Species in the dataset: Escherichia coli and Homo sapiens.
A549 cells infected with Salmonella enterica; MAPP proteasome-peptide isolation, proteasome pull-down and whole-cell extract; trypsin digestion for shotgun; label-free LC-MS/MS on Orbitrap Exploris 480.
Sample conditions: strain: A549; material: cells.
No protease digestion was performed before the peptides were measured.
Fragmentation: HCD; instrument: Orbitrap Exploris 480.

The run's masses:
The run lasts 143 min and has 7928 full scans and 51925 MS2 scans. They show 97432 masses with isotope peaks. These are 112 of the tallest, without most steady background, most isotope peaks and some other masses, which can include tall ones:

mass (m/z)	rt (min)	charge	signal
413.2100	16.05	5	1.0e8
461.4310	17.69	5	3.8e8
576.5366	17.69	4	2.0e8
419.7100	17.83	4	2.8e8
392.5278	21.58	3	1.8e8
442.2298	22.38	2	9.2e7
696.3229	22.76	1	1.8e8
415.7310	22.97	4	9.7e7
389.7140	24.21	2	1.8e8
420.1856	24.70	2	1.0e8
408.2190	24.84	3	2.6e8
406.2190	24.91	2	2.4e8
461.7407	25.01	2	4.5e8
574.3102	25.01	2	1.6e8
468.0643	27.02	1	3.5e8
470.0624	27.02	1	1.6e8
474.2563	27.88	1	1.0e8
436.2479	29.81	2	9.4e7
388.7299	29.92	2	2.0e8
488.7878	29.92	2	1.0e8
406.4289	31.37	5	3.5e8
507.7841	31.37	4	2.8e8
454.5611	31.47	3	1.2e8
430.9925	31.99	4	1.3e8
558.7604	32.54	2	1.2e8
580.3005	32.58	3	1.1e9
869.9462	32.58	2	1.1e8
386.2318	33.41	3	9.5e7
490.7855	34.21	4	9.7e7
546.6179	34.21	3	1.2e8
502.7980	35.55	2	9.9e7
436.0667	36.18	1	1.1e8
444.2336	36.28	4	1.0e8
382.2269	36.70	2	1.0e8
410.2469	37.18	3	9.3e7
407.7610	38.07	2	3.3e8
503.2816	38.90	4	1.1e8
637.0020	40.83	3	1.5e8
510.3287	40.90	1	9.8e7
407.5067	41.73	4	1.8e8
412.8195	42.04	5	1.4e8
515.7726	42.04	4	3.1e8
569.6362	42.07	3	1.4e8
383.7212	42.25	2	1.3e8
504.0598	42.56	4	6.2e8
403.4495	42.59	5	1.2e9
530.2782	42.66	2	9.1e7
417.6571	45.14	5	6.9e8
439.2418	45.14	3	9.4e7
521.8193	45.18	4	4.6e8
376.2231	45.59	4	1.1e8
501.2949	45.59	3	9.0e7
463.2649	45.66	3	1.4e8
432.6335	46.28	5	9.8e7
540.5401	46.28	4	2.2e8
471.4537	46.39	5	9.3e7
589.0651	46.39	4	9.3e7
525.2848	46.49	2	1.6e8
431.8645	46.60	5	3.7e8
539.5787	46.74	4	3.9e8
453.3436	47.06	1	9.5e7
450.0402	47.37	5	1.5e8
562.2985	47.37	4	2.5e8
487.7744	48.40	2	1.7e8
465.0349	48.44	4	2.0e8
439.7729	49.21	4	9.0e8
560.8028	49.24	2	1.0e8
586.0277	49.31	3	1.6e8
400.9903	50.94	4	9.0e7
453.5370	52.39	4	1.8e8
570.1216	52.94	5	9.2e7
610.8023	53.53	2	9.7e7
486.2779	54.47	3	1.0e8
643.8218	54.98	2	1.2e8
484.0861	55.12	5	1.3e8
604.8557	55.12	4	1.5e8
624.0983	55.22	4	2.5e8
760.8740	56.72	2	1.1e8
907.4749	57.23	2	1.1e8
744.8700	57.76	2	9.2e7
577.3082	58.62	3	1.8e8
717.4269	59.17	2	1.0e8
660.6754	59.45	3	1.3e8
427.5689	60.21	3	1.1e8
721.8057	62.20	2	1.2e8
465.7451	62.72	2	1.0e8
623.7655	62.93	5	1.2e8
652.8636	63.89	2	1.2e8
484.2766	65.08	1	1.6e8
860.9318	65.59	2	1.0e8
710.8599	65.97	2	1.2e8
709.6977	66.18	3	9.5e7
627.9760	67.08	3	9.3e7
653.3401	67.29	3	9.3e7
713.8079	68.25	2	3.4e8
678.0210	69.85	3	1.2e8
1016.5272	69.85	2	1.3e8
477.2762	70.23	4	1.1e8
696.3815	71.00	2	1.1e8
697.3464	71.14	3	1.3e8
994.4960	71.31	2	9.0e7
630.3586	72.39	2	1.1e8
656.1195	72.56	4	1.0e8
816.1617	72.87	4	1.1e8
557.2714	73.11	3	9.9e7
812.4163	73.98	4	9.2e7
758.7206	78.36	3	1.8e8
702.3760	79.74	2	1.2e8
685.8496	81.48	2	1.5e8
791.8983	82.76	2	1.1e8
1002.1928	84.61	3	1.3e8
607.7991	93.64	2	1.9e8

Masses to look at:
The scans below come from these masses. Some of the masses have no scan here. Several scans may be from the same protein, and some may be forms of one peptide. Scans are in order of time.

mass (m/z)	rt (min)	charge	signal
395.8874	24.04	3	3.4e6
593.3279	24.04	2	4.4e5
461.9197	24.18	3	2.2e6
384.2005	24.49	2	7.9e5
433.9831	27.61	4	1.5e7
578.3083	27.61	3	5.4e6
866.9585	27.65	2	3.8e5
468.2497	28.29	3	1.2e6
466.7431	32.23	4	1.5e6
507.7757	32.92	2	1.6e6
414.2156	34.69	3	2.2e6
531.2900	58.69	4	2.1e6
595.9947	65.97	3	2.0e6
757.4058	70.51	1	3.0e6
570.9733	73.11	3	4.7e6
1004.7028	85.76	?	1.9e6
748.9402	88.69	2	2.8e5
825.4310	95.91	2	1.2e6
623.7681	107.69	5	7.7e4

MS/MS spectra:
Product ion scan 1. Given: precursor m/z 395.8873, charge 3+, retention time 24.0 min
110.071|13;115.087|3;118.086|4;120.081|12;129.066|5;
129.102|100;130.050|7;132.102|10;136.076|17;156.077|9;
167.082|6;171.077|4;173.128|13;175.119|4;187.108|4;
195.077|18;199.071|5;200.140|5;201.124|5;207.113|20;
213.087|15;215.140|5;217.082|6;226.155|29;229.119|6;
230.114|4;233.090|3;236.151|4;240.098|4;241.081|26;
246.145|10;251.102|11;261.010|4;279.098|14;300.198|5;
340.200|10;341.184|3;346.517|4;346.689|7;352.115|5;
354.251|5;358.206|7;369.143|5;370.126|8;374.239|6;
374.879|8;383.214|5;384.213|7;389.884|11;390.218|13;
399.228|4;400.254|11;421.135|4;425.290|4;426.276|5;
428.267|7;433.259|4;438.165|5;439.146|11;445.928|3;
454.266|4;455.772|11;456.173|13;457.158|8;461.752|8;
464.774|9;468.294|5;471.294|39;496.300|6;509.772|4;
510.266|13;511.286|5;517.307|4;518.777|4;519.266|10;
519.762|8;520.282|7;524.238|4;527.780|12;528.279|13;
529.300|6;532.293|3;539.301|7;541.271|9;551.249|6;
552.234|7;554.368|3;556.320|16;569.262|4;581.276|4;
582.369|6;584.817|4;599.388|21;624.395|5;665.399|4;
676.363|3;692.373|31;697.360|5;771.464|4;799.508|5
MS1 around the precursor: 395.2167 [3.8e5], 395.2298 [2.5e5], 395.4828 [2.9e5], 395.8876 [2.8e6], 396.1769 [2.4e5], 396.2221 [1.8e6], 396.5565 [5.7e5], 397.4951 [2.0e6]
Labelled peaks:
132.102	y1 +I
246.145	y2 +N
374.239	y3 +K
471.294	y4 +P
236.151	y4++
599.388	y5 +K
300.198	y5++
799.508	y7 +SI
400.254	y7++
464.774	y8++ +E
529.300	y9++ +E
527.780	b9++
229.119	y2-NH3
454.266	y4-NH3
582.369	y5-NH3
455.772	y8-H2O++
240.098	b2-H2O
241.081	b2-NH3
369.143	b3-H2O
370.126	b3-NH3
456.173	b4-H2O
457.158	b4-NH3
569.262	b5-H2O
697.360	b6-H2O
461.752	b8-H2O++
518.777	b9-H2O++
519.266	b9-NH3++
230.114	a2
389.884	parent-H2O+++
390.218	parent-NH3+++
340.200	internal PKN
354.251	internal KPK
468.294	internal KPKN
528.279	b9++ iso1
Peptide: QEESIKPKNI, probability 0.99
From: Eukaryotic translation initiation factor 3 subunit K (EIF3K, Q9UBQ5)

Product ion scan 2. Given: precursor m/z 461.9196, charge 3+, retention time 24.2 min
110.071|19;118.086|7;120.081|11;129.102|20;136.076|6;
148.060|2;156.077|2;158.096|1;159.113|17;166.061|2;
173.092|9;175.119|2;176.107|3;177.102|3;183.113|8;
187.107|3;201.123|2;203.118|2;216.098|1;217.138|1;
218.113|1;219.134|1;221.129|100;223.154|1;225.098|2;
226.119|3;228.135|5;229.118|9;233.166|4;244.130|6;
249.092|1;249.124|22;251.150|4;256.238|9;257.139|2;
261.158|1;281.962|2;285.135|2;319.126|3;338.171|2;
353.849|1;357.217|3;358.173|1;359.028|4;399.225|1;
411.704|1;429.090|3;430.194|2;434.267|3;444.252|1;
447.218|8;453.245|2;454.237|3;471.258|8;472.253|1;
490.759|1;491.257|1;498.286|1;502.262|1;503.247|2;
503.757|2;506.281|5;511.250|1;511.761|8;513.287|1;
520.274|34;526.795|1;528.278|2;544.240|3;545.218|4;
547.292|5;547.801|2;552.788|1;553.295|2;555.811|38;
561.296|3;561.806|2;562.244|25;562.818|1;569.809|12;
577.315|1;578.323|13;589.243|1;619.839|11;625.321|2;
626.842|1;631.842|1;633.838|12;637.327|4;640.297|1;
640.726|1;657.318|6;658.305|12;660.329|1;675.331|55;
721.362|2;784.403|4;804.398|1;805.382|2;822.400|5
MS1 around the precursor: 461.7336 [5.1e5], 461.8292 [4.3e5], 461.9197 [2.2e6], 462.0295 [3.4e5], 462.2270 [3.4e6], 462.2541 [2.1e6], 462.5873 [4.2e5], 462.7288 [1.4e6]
Labelled peaks: -
Peptide: not identified

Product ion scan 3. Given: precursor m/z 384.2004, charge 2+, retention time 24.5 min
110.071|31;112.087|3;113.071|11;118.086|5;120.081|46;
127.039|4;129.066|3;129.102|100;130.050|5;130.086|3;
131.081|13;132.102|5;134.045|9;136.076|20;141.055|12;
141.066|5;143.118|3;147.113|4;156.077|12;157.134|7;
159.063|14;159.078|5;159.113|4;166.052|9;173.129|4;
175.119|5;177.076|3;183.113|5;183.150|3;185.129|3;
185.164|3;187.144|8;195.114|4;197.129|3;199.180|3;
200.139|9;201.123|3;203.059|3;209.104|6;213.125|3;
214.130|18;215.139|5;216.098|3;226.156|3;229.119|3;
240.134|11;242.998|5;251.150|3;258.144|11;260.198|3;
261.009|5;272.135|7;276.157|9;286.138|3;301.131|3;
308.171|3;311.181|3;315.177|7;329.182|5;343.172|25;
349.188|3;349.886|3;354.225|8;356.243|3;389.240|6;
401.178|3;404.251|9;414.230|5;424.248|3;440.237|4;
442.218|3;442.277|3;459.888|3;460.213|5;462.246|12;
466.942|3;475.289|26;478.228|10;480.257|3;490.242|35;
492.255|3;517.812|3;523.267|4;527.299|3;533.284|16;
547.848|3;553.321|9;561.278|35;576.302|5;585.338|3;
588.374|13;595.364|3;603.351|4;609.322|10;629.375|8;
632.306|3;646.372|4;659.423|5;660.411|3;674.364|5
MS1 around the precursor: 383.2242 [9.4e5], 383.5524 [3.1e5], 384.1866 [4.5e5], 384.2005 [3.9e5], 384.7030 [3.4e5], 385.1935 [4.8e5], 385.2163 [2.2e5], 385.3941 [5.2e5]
Labelled peaks:
118.086	y1 +V
276.157	y3 +AS
609.322	y6 +GLY
159.078	b2 +AS
216.098	b3 +G
329.182	b4 +L
492.255	b5 +Y
258.144	y3-H2O
141.066	b2-H2O
632.306	b7-H2O
131.081	a2
136.076	Imm-Y
Peptide: ASGLYASV, probability 0.50
From: Docking protein 3 (DOK3, Q7L591), if the peptide is right
Further peaks fit a co-eluting peptide: RDAFALAKEK, charge 3, m/z 383.55; its peaks: y1 147.113, b2 272.135, b3 343.172, y3 404.251, y4 475.289, b4 490.242, b5 561.278, y5 588.374, b6 674.364

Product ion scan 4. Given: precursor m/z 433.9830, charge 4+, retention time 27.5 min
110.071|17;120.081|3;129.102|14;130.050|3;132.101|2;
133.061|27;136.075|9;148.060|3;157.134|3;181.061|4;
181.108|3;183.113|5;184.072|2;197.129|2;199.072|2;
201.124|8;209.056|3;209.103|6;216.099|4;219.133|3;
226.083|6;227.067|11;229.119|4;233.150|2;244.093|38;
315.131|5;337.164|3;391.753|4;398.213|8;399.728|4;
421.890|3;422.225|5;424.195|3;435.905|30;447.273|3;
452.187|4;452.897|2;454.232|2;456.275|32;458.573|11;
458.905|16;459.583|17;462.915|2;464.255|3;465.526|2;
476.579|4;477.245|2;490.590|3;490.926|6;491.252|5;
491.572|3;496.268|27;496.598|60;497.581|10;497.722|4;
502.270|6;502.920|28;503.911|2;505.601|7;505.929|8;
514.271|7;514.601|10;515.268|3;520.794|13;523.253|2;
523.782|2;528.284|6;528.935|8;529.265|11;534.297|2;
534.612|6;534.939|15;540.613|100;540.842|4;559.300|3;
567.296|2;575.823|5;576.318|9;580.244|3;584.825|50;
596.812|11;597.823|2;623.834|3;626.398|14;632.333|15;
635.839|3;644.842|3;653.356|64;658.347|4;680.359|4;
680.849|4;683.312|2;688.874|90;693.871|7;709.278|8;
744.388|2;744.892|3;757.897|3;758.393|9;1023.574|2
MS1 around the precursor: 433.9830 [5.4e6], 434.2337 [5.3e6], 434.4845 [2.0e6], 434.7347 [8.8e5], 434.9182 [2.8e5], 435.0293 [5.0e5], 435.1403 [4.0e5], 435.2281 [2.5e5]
Labelled peaks:
132.101	y1 +I
626.398	y5
391.753	y6++ +R
456.275	y7++ +E
520.794	y8++ +E
584.825	y9++ +Q
653.356	y10++ +H
435.905	y10+++
688.874	y11++ +A
459.583	y11+++
502.270	y12+++ +Q
540.613	y13+++ +D
229.119	b2 +ID
534.612	b13+++
447.273	y7-H2O++
575.823	y9-H2O++
576.318	y9-NH3++
644.842	y10-NH3++
680.359	y11-NH3++
744.388	y12-NH3++
201.124	a2
181.108	internal AH-CO
209.103	internal AH
216.099	internal DQ-CO
244.093	internal DQ
315.131	internal DQA
337.164	internal QAH
452.187	internal DQAH
110.071	Imm-H
744.892	y12-NH3++ iso1
Peptide: IDQAHQEERPIRQI, probability 0.99
From: Eukaryotic translation initiation factor 3 subunit K (EIF3K, Q9UBQ5)

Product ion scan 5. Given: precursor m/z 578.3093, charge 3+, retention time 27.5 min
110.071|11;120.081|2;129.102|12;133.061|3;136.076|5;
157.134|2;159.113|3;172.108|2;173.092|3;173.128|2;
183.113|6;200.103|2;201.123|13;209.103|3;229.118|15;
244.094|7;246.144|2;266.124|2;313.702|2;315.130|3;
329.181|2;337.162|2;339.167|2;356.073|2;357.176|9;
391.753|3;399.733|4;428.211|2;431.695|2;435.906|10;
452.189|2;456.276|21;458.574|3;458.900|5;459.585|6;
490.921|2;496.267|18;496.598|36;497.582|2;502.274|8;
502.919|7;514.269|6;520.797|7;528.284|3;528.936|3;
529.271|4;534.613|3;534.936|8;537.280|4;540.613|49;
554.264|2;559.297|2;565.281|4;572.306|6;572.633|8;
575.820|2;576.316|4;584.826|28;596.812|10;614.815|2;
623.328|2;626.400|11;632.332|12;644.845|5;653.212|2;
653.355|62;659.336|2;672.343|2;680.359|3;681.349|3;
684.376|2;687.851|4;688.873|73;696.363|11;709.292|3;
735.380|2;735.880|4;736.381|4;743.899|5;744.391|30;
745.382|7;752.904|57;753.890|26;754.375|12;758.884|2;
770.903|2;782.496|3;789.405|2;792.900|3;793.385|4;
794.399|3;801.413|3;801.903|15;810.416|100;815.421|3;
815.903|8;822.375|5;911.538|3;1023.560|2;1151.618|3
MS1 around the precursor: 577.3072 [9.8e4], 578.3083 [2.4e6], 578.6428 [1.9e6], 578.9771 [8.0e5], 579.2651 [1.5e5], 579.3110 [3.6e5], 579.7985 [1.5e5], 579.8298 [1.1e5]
Same neutral mass as scan 4, at another charge and at about the same time. The peaks in common include that scan's y7++, y8++, y9++, y10++, y11++, y11+++, y12+++ and y13+++.
Labelled peaks:
626.400	y5
313.702	y5++
782.496	y6 +R
391.753	y6++
911.538	y7 +E
456.276	y7++
520.797	y8++ +E
584.826	y9++ +Q
653.355	y10++ +H
688.873	y11++ +A
459.585	y11+++
752.904	y12++ +Q
502.274	y12+++
810.416	y13++ +D
540.613	y13+++
229.118	b2 +ID
357.176	b3 +Q
428.211	b4 +A
822.375	b7 +HQE
554.264	b9++ +ER
659.336	b11++ +PI
801.413	b13++ +RQ
1023.560	y8-NH3
1151.618	y9-NH3
575.820	y9-H2O++
576.316	y9-NH3++
644.845	y10-NH3++
680.359	y11-NH3++
743.899	y12-H2O++
744.391	y12-NH3++
801.903	y13-NH3++
339.167	b3-H2O
792.900	b13-NH3++
201.123	a2
329.181	a3
572.306	parent-H2O+++
572.633	parent-NH3+++
172.108	internal QA-CO
200.103	internal QA
209.103	internal AH
244.094	internal DQ
266.124	internal HQ
315.130	internal DQA
337.162	internal QAH
452.189	internal DQAH
110.071	Imm-H
Peptide: IDQAHQEERPIRQI, probability 0.99
From: Eukaryotic translation initiation factor 3 subunit K (EIF3K, Q9UBQ5)

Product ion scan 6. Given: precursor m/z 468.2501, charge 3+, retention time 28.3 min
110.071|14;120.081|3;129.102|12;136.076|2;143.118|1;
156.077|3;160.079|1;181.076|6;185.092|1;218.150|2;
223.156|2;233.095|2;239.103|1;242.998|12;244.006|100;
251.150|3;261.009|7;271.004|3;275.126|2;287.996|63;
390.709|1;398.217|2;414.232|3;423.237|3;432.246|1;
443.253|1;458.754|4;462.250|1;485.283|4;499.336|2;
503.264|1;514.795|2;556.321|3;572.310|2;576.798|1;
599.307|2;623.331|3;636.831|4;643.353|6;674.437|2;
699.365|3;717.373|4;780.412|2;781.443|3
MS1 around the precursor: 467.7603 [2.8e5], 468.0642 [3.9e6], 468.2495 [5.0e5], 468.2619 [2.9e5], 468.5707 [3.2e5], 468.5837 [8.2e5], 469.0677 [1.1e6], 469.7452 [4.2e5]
Labelled peaks:
485.283	y5
556.321	y6 +A
643.353	y7 +S
780.412	y8 +H
390.709	y8++
503.264	y10++ +PQ
576.798	y11++ +F
251.150	b2 +HL
398.217	b3 +F
623.331	b5 +PQ
223.156	a2
462.250	parent-H2O+++
110.071	Imm-H
120.081	Imm-F
Peptide: HLFPQHSAPGRGV, probability 0.99
From: Probable E3 ubiquitin-protein ligase DTX2 (DTX2, Q86UW9)

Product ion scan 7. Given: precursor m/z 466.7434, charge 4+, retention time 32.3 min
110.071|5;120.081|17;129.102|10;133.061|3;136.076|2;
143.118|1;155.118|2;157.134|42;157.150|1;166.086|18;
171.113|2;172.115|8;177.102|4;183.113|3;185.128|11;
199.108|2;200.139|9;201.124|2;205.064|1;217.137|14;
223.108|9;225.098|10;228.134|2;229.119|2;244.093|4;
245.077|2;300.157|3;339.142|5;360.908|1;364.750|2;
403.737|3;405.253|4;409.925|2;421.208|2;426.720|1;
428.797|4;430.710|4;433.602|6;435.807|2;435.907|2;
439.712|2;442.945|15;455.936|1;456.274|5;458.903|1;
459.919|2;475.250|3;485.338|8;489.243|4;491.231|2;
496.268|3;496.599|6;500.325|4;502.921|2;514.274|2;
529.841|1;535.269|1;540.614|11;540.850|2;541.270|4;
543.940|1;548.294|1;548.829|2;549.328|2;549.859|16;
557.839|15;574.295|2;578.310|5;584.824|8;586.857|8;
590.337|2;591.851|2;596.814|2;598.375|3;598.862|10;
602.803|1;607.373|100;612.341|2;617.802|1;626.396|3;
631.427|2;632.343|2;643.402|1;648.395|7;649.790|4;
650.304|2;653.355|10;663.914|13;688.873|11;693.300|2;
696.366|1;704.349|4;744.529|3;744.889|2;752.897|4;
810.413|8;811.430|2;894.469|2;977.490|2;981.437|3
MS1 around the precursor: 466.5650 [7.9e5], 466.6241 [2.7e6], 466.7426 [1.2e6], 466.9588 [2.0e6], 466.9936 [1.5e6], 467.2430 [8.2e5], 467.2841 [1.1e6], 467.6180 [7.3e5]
Compared with scan 5, the neutral mass is about 131.04 Da heavier. Recurring here: that scan's y5, y7++, y9++, y10++, y11++, y12++, y13++ and y13+++.
Labelled peaks:
626.396	y5
456.274	y7++ +ER
584.824	y9++ +QE
653.355	y10++ +H
435.907	y10+++
688.873	y11++ +A
752.897	y12++ +Q
810.413	y13++ +D
540.614	y13+++
578.310	y14+++ +I
217.137	a2
110.071	Imm-H
Peptide: MIDQAHQEERPIRQI, probability 0.90
From: Eukaryotic translation initiation factor 3 subunit K (EIF3K, Q9UBQ5)

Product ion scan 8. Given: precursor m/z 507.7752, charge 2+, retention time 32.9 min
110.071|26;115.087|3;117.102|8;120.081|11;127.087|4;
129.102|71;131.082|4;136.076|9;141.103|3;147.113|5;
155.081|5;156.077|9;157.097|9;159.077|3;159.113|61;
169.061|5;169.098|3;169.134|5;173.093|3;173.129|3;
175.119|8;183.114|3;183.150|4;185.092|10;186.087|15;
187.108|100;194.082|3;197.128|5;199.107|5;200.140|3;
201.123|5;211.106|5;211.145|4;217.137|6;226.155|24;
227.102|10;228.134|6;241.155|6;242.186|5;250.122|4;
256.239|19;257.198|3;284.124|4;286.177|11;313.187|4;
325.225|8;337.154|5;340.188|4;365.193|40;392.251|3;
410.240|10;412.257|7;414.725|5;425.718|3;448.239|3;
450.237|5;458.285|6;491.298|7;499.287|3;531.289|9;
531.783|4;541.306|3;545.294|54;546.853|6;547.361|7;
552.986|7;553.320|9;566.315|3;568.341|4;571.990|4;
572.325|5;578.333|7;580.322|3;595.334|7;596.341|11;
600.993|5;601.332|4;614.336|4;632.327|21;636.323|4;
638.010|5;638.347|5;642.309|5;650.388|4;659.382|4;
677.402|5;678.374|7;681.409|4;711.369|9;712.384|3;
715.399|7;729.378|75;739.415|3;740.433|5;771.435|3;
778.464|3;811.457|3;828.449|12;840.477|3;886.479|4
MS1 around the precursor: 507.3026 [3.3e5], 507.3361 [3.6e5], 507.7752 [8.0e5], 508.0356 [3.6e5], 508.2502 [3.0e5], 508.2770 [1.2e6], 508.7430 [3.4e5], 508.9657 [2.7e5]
Labelled peaks:
448.239	y4
545.294	y5 +P
632.327	y6 +S
729.378	y7 +P
365.193	y7++
828.449	y8 +V
414.725	y8++
187.108	b2 +SV
286.177	b3 +V
711.369	y7-H2O
169.098	b2-H2O
677.402	b7-H2O
678.374	b7-NH3
159.113	a2
157.097	internal PS-CO
169.134	internal VP-CO
185.092	internal PS
197.128	internal VP
226.155	internal PK
313.187	internal SPK
325.225	internal PKV
410.240	internal PSPK
412.257	internal SPKV
596.341	internal PSPKVS
Peptide: SVVPSPKVSD, probability 0.90; alternatively VSVCRSPVPA, probability 0.10
The evidence is split between these peptides.

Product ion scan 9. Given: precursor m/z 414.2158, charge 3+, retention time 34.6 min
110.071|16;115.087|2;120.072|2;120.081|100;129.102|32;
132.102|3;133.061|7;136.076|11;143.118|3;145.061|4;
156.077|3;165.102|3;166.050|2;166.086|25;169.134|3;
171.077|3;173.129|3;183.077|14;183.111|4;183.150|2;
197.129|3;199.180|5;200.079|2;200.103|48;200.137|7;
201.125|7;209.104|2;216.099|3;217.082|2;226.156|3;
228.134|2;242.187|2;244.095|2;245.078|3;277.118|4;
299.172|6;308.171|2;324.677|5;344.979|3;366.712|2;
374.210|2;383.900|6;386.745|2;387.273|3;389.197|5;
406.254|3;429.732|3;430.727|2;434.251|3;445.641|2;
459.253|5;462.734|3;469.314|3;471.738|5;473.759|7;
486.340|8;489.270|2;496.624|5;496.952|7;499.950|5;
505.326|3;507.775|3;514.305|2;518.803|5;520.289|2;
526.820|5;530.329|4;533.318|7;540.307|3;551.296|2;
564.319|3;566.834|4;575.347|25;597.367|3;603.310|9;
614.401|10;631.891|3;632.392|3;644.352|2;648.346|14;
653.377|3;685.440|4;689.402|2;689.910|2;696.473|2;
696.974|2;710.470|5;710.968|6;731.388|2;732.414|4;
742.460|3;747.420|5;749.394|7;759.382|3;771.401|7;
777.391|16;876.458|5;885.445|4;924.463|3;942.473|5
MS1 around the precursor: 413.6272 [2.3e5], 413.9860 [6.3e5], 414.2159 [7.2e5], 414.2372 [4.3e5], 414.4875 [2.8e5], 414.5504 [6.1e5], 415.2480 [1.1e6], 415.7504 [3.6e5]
Labelled peaks:
166.086	y1 +F
942.473	y8
471.738	y8++
200.103	b2 +AQ
299.172	b3 +V
732.414	b7
366.712	b7++
473.759	b9++ +VD
277.118	y2-H2O
924.463	y8-H2O
462.734	y8-H2O++
183.077	b2-NH3
308.171	internal AHV
434.251	internal PKAH
533.318	internal PKAHV
648.346	internal PKAHVD
110.071	Imm-H
120.081	Imm-F
Peptide: AQVPKAHVDEF, probability 0.98
From: UTP--glucose-1-phosphate uridylyltransferase (UGP2, Q16851)

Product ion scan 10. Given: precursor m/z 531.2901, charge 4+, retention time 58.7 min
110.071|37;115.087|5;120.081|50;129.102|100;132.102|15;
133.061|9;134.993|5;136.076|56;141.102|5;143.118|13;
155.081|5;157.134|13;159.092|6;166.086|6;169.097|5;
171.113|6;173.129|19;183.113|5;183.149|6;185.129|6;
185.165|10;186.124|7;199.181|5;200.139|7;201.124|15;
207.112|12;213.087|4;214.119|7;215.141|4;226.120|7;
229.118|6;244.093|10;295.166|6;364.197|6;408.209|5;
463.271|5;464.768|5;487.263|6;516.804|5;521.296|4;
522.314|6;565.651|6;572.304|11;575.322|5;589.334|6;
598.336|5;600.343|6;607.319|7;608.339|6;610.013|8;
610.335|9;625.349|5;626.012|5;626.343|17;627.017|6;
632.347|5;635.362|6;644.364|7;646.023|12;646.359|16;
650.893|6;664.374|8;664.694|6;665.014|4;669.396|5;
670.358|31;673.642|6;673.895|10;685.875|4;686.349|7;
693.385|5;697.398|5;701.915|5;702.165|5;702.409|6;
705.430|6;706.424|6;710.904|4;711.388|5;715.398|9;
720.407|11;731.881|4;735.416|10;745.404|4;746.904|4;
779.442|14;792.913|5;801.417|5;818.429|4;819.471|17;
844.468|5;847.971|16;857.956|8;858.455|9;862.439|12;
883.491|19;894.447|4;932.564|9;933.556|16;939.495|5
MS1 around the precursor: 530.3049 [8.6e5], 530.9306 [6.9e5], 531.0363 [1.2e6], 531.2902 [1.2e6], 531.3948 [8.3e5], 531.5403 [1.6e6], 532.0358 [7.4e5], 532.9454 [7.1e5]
Compared with scan 5, this peptide measures about 389.23 Da heavier. Shared peaks include that scan's b2 and b13++. Shifted by that mass, divided by the ion's charge: scan 5's y7++ to 650.893 (y10++ here), y9++ to 779.442 (y12++ here), y10++ to 847.971 (y13++ here), y11++ to 883.491 (y14++ here), y11+++ to 589.334 (y14+++ here).
Labelled peaks:
132.102	y1 +L
295.166	y2 +Y
650.893	y10++
779.442	y12++ +QE
847.971	y13++ +H
565.651	y13+++
883.491	y14++ +A
589.334	y14+++
670.358	y16+++ +DQ
229.118	b2 +ID
801.417	b13++
857.956	b14++ +I
572.304	b14+++
201.124	a2
110.071	Imm-H
136.076	Imm-Y
858.455	b14++ iso1
Peptide: IDQAHQEERPIRQILYL, probability 0.98
From: Eukaryotic translation initiation factor 3 subunit K (EIF3K, Q9UBQ5)

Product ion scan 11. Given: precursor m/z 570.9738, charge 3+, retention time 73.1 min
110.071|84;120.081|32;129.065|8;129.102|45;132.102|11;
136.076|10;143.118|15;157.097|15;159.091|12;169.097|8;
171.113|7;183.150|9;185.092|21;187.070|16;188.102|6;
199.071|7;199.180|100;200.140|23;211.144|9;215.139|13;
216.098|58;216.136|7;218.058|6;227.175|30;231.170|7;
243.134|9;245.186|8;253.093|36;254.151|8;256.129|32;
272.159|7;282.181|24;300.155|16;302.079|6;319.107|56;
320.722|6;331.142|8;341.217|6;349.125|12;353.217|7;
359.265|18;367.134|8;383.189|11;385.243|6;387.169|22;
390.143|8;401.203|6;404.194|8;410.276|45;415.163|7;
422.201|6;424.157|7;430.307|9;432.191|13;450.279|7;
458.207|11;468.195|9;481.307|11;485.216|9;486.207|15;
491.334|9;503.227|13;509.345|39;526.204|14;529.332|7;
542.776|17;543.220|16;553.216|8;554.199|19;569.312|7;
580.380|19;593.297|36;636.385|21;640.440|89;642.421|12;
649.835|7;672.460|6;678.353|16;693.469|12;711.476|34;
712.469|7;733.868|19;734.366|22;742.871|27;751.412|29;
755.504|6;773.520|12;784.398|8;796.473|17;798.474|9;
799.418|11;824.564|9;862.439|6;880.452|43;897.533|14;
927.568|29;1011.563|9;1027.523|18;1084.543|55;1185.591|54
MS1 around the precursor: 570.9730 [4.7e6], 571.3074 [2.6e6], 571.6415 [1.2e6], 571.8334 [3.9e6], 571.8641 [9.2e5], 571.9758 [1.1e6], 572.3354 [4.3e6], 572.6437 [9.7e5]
Labelled peaks:
450.279	y3 +RKF
636.385	y5 +SV
751.412	y6 +D
880.452	y7 +E
1027.523	y8 +F
1084.543	y9 +G
542.776	y9++
1185.591	y10 +T
593.297	y10++
649.835	y11++ +I
678.353	y12++ +G
742.871	y13++ +E
799.418	y14++ +L
227.175	b2 +LL
862.439	y7-H2O
733.868	y13-H2O++
734.366	y13-NH3++
199.180	a2
254.151	internal GIT-H2O
272.159	internal GIT
300.155	internal LEG
401.203	internal EGIT
120.081	Imm-F
Peptide: LLEGITGFEDSVRKF, probability 0.99
From: Eukaryotic translation initiation factor 3 subunit K (EIF3K, Q9UBQ5)
Further peaks fit a co-eluting peptide: TNCLAPLAKVI, charge 2, m/z 571.83; its peaks: y1 132.102, b2 216.098, y2 231.170, b3 319.107, y3 359.265, b4 432.191, b5 503.227, y6 640.440, y7 711.476, b8 784.398, y8 824.564, y9 927.568, b10 1011.563

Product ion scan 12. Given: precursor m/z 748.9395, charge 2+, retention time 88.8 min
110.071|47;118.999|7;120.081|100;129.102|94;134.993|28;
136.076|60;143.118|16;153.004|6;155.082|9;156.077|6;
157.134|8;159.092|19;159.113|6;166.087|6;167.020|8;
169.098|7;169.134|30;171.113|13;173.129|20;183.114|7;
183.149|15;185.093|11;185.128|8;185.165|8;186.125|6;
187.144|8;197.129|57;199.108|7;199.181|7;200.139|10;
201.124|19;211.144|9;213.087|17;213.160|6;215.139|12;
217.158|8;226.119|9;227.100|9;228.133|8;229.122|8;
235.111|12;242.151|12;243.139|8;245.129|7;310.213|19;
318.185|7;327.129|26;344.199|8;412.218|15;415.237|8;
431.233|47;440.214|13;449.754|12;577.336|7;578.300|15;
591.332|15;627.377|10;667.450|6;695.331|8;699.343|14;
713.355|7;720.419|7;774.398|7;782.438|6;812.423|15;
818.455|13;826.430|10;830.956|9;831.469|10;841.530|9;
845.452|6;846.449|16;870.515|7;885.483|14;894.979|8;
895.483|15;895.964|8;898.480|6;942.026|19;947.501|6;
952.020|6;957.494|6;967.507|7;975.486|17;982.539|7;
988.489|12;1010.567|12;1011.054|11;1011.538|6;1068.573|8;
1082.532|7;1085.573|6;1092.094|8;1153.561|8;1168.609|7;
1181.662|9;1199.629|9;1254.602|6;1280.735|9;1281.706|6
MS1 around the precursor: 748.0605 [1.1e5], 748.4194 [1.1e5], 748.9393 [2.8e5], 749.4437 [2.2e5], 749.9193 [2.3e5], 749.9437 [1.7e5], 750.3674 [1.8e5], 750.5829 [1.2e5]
Labelled peaks:
217.158	y2 +VV
213.087	b2 +PD
327.129	b3 +N
440.214	b4 +I
713.355	b7 +SSV
826.430	b8 +L
1068.573	b10 +NK
1181.662	b11 +L
591.332	b11++
1280.735	b12 +V
695.331	b7-H2O
185.093	a2
412.218	a4
Peptide: PDNISSVLNKLVVV, probability 0.90
From: UTP--glucose-1-phosphate uridylyltransferase (UGP2, Q16851)

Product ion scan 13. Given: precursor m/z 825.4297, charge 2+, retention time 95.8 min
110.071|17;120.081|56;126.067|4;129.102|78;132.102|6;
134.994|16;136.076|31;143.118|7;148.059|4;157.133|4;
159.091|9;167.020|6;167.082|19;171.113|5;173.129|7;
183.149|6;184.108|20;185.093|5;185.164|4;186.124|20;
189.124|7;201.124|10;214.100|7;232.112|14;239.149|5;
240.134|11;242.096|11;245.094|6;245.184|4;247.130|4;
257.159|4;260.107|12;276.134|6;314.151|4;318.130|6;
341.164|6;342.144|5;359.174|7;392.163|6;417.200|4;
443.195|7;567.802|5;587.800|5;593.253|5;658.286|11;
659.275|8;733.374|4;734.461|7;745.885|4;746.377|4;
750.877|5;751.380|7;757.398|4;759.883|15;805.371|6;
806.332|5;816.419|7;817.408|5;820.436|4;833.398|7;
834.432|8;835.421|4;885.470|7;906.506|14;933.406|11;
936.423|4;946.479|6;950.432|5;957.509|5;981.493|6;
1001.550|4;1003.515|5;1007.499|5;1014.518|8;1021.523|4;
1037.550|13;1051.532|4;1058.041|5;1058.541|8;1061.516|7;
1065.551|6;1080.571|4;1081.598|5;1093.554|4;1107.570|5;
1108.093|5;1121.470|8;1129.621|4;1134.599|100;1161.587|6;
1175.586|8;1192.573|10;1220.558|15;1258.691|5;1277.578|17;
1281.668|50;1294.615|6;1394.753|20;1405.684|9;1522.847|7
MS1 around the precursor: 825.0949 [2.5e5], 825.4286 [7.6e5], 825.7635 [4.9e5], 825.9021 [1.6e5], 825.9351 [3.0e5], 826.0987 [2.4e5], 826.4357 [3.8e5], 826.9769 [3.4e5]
Labelled peaks:
132.102	y1 +L
245.184	y2 +L
1258.691	y11
245.094	b2 +[Acetyl]-AM
392.163	b3 +F
936.423	b7
1121.470	b9 +AN
1220.558	b10 +V
1277.578	b11 +G
1405.684	b12 +K
759.883	b13++ +L
750.877	b13-H2O++
751.380	b13-NH3++
816.419	parent-H2O++
120.081	Imm-F
Peptide: [Acetyl]-AMFEQMRANVGKLL, probability 0.95
From: Eukaryotic translation initiation factor 3 subunit K (EIF3K, Q9UBQ5)

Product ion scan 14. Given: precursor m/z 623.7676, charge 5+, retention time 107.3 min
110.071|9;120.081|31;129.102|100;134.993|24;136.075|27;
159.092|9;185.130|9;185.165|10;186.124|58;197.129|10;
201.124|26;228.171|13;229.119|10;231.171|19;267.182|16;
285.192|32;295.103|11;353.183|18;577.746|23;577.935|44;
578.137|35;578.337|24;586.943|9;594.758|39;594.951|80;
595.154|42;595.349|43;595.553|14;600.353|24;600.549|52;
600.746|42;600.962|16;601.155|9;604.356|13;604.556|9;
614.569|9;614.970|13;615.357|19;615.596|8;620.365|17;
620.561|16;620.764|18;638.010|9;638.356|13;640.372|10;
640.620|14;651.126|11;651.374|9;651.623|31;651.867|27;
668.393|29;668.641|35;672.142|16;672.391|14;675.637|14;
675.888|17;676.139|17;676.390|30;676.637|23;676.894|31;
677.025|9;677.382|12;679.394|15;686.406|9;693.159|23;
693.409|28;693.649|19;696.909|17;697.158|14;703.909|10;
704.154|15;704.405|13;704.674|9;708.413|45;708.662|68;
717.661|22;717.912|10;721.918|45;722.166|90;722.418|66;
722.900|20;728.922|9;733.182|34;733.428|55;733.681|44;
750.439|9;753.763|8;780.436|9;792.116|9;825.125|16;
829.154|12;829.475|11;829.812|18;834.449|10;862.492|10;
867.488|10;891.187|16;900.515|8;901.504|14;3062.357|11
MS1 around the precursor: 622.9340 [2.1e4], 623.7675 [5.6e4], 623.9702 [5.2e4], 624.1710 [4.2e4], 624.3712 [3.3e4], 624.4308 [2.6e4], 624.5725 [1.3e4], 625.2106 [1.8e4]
Labelled peaks: -
Peptide: unidentified

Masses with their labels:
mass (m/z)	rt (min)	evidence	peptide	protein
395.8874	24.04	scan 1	QEESIKPKNI	EIF3K
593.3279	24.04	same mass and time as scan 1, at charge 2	QEESIKPKNI	EIF3K
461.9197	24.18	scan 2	unknown	-
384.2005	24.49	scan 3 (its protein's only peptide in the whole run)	ASGLYASV (uncertain)	DOK3, if the peptide is right (rests on one peptide)
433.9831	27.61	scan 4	IDQAHQEERPIRQI	EIF3K
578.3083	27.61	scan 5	IDQAHQEERPIRQI	EIF3K
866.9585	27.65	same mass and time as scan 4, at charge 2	IDQAHQEERPIRQI	EIF3K
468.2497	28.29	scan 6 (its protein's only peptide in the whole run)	HLFPQHSAPGRGV	DTX2 (rests on one peptide)
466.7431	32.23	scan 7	MIDQAHQEERPIRQI	EIF3K
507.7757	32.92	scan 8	SVVPSPKVSD	-
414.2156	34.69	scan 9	AQVPKAHVDEF	UGP2
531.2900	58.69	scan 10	IDQAHQEERPIRQILYL	EIF3K
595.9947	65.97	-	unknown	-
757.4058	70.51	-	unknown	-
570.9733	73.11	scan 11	LLEGITGFEDSVRKF	EIF3K
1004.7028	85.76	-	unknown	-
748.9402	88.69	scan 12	PDNISSVLNKLVVV	UGP2
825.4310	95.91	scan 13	[Acetyl]-AMFEQMRANVGKLL	EIF3K
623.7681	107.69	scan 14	unknown	-

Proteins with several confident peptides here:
- Scans 1, 4, 5, 7, 10, 11 and 13: 6 peptides of Eukaryotic translation initiation factor 3 subunit K (EIF3K, Q9UBQ5). These scans cover residues 2-15, 88-105, 127-141 and 192-201 of its 218 residues.
- Scans 9 and 12: 2 peptides of UTP--glucose-1-phosphate uridylyltransferase (UGP2, Q16851). These scans cover residues 98-111 and 308-318 of its 508 residues.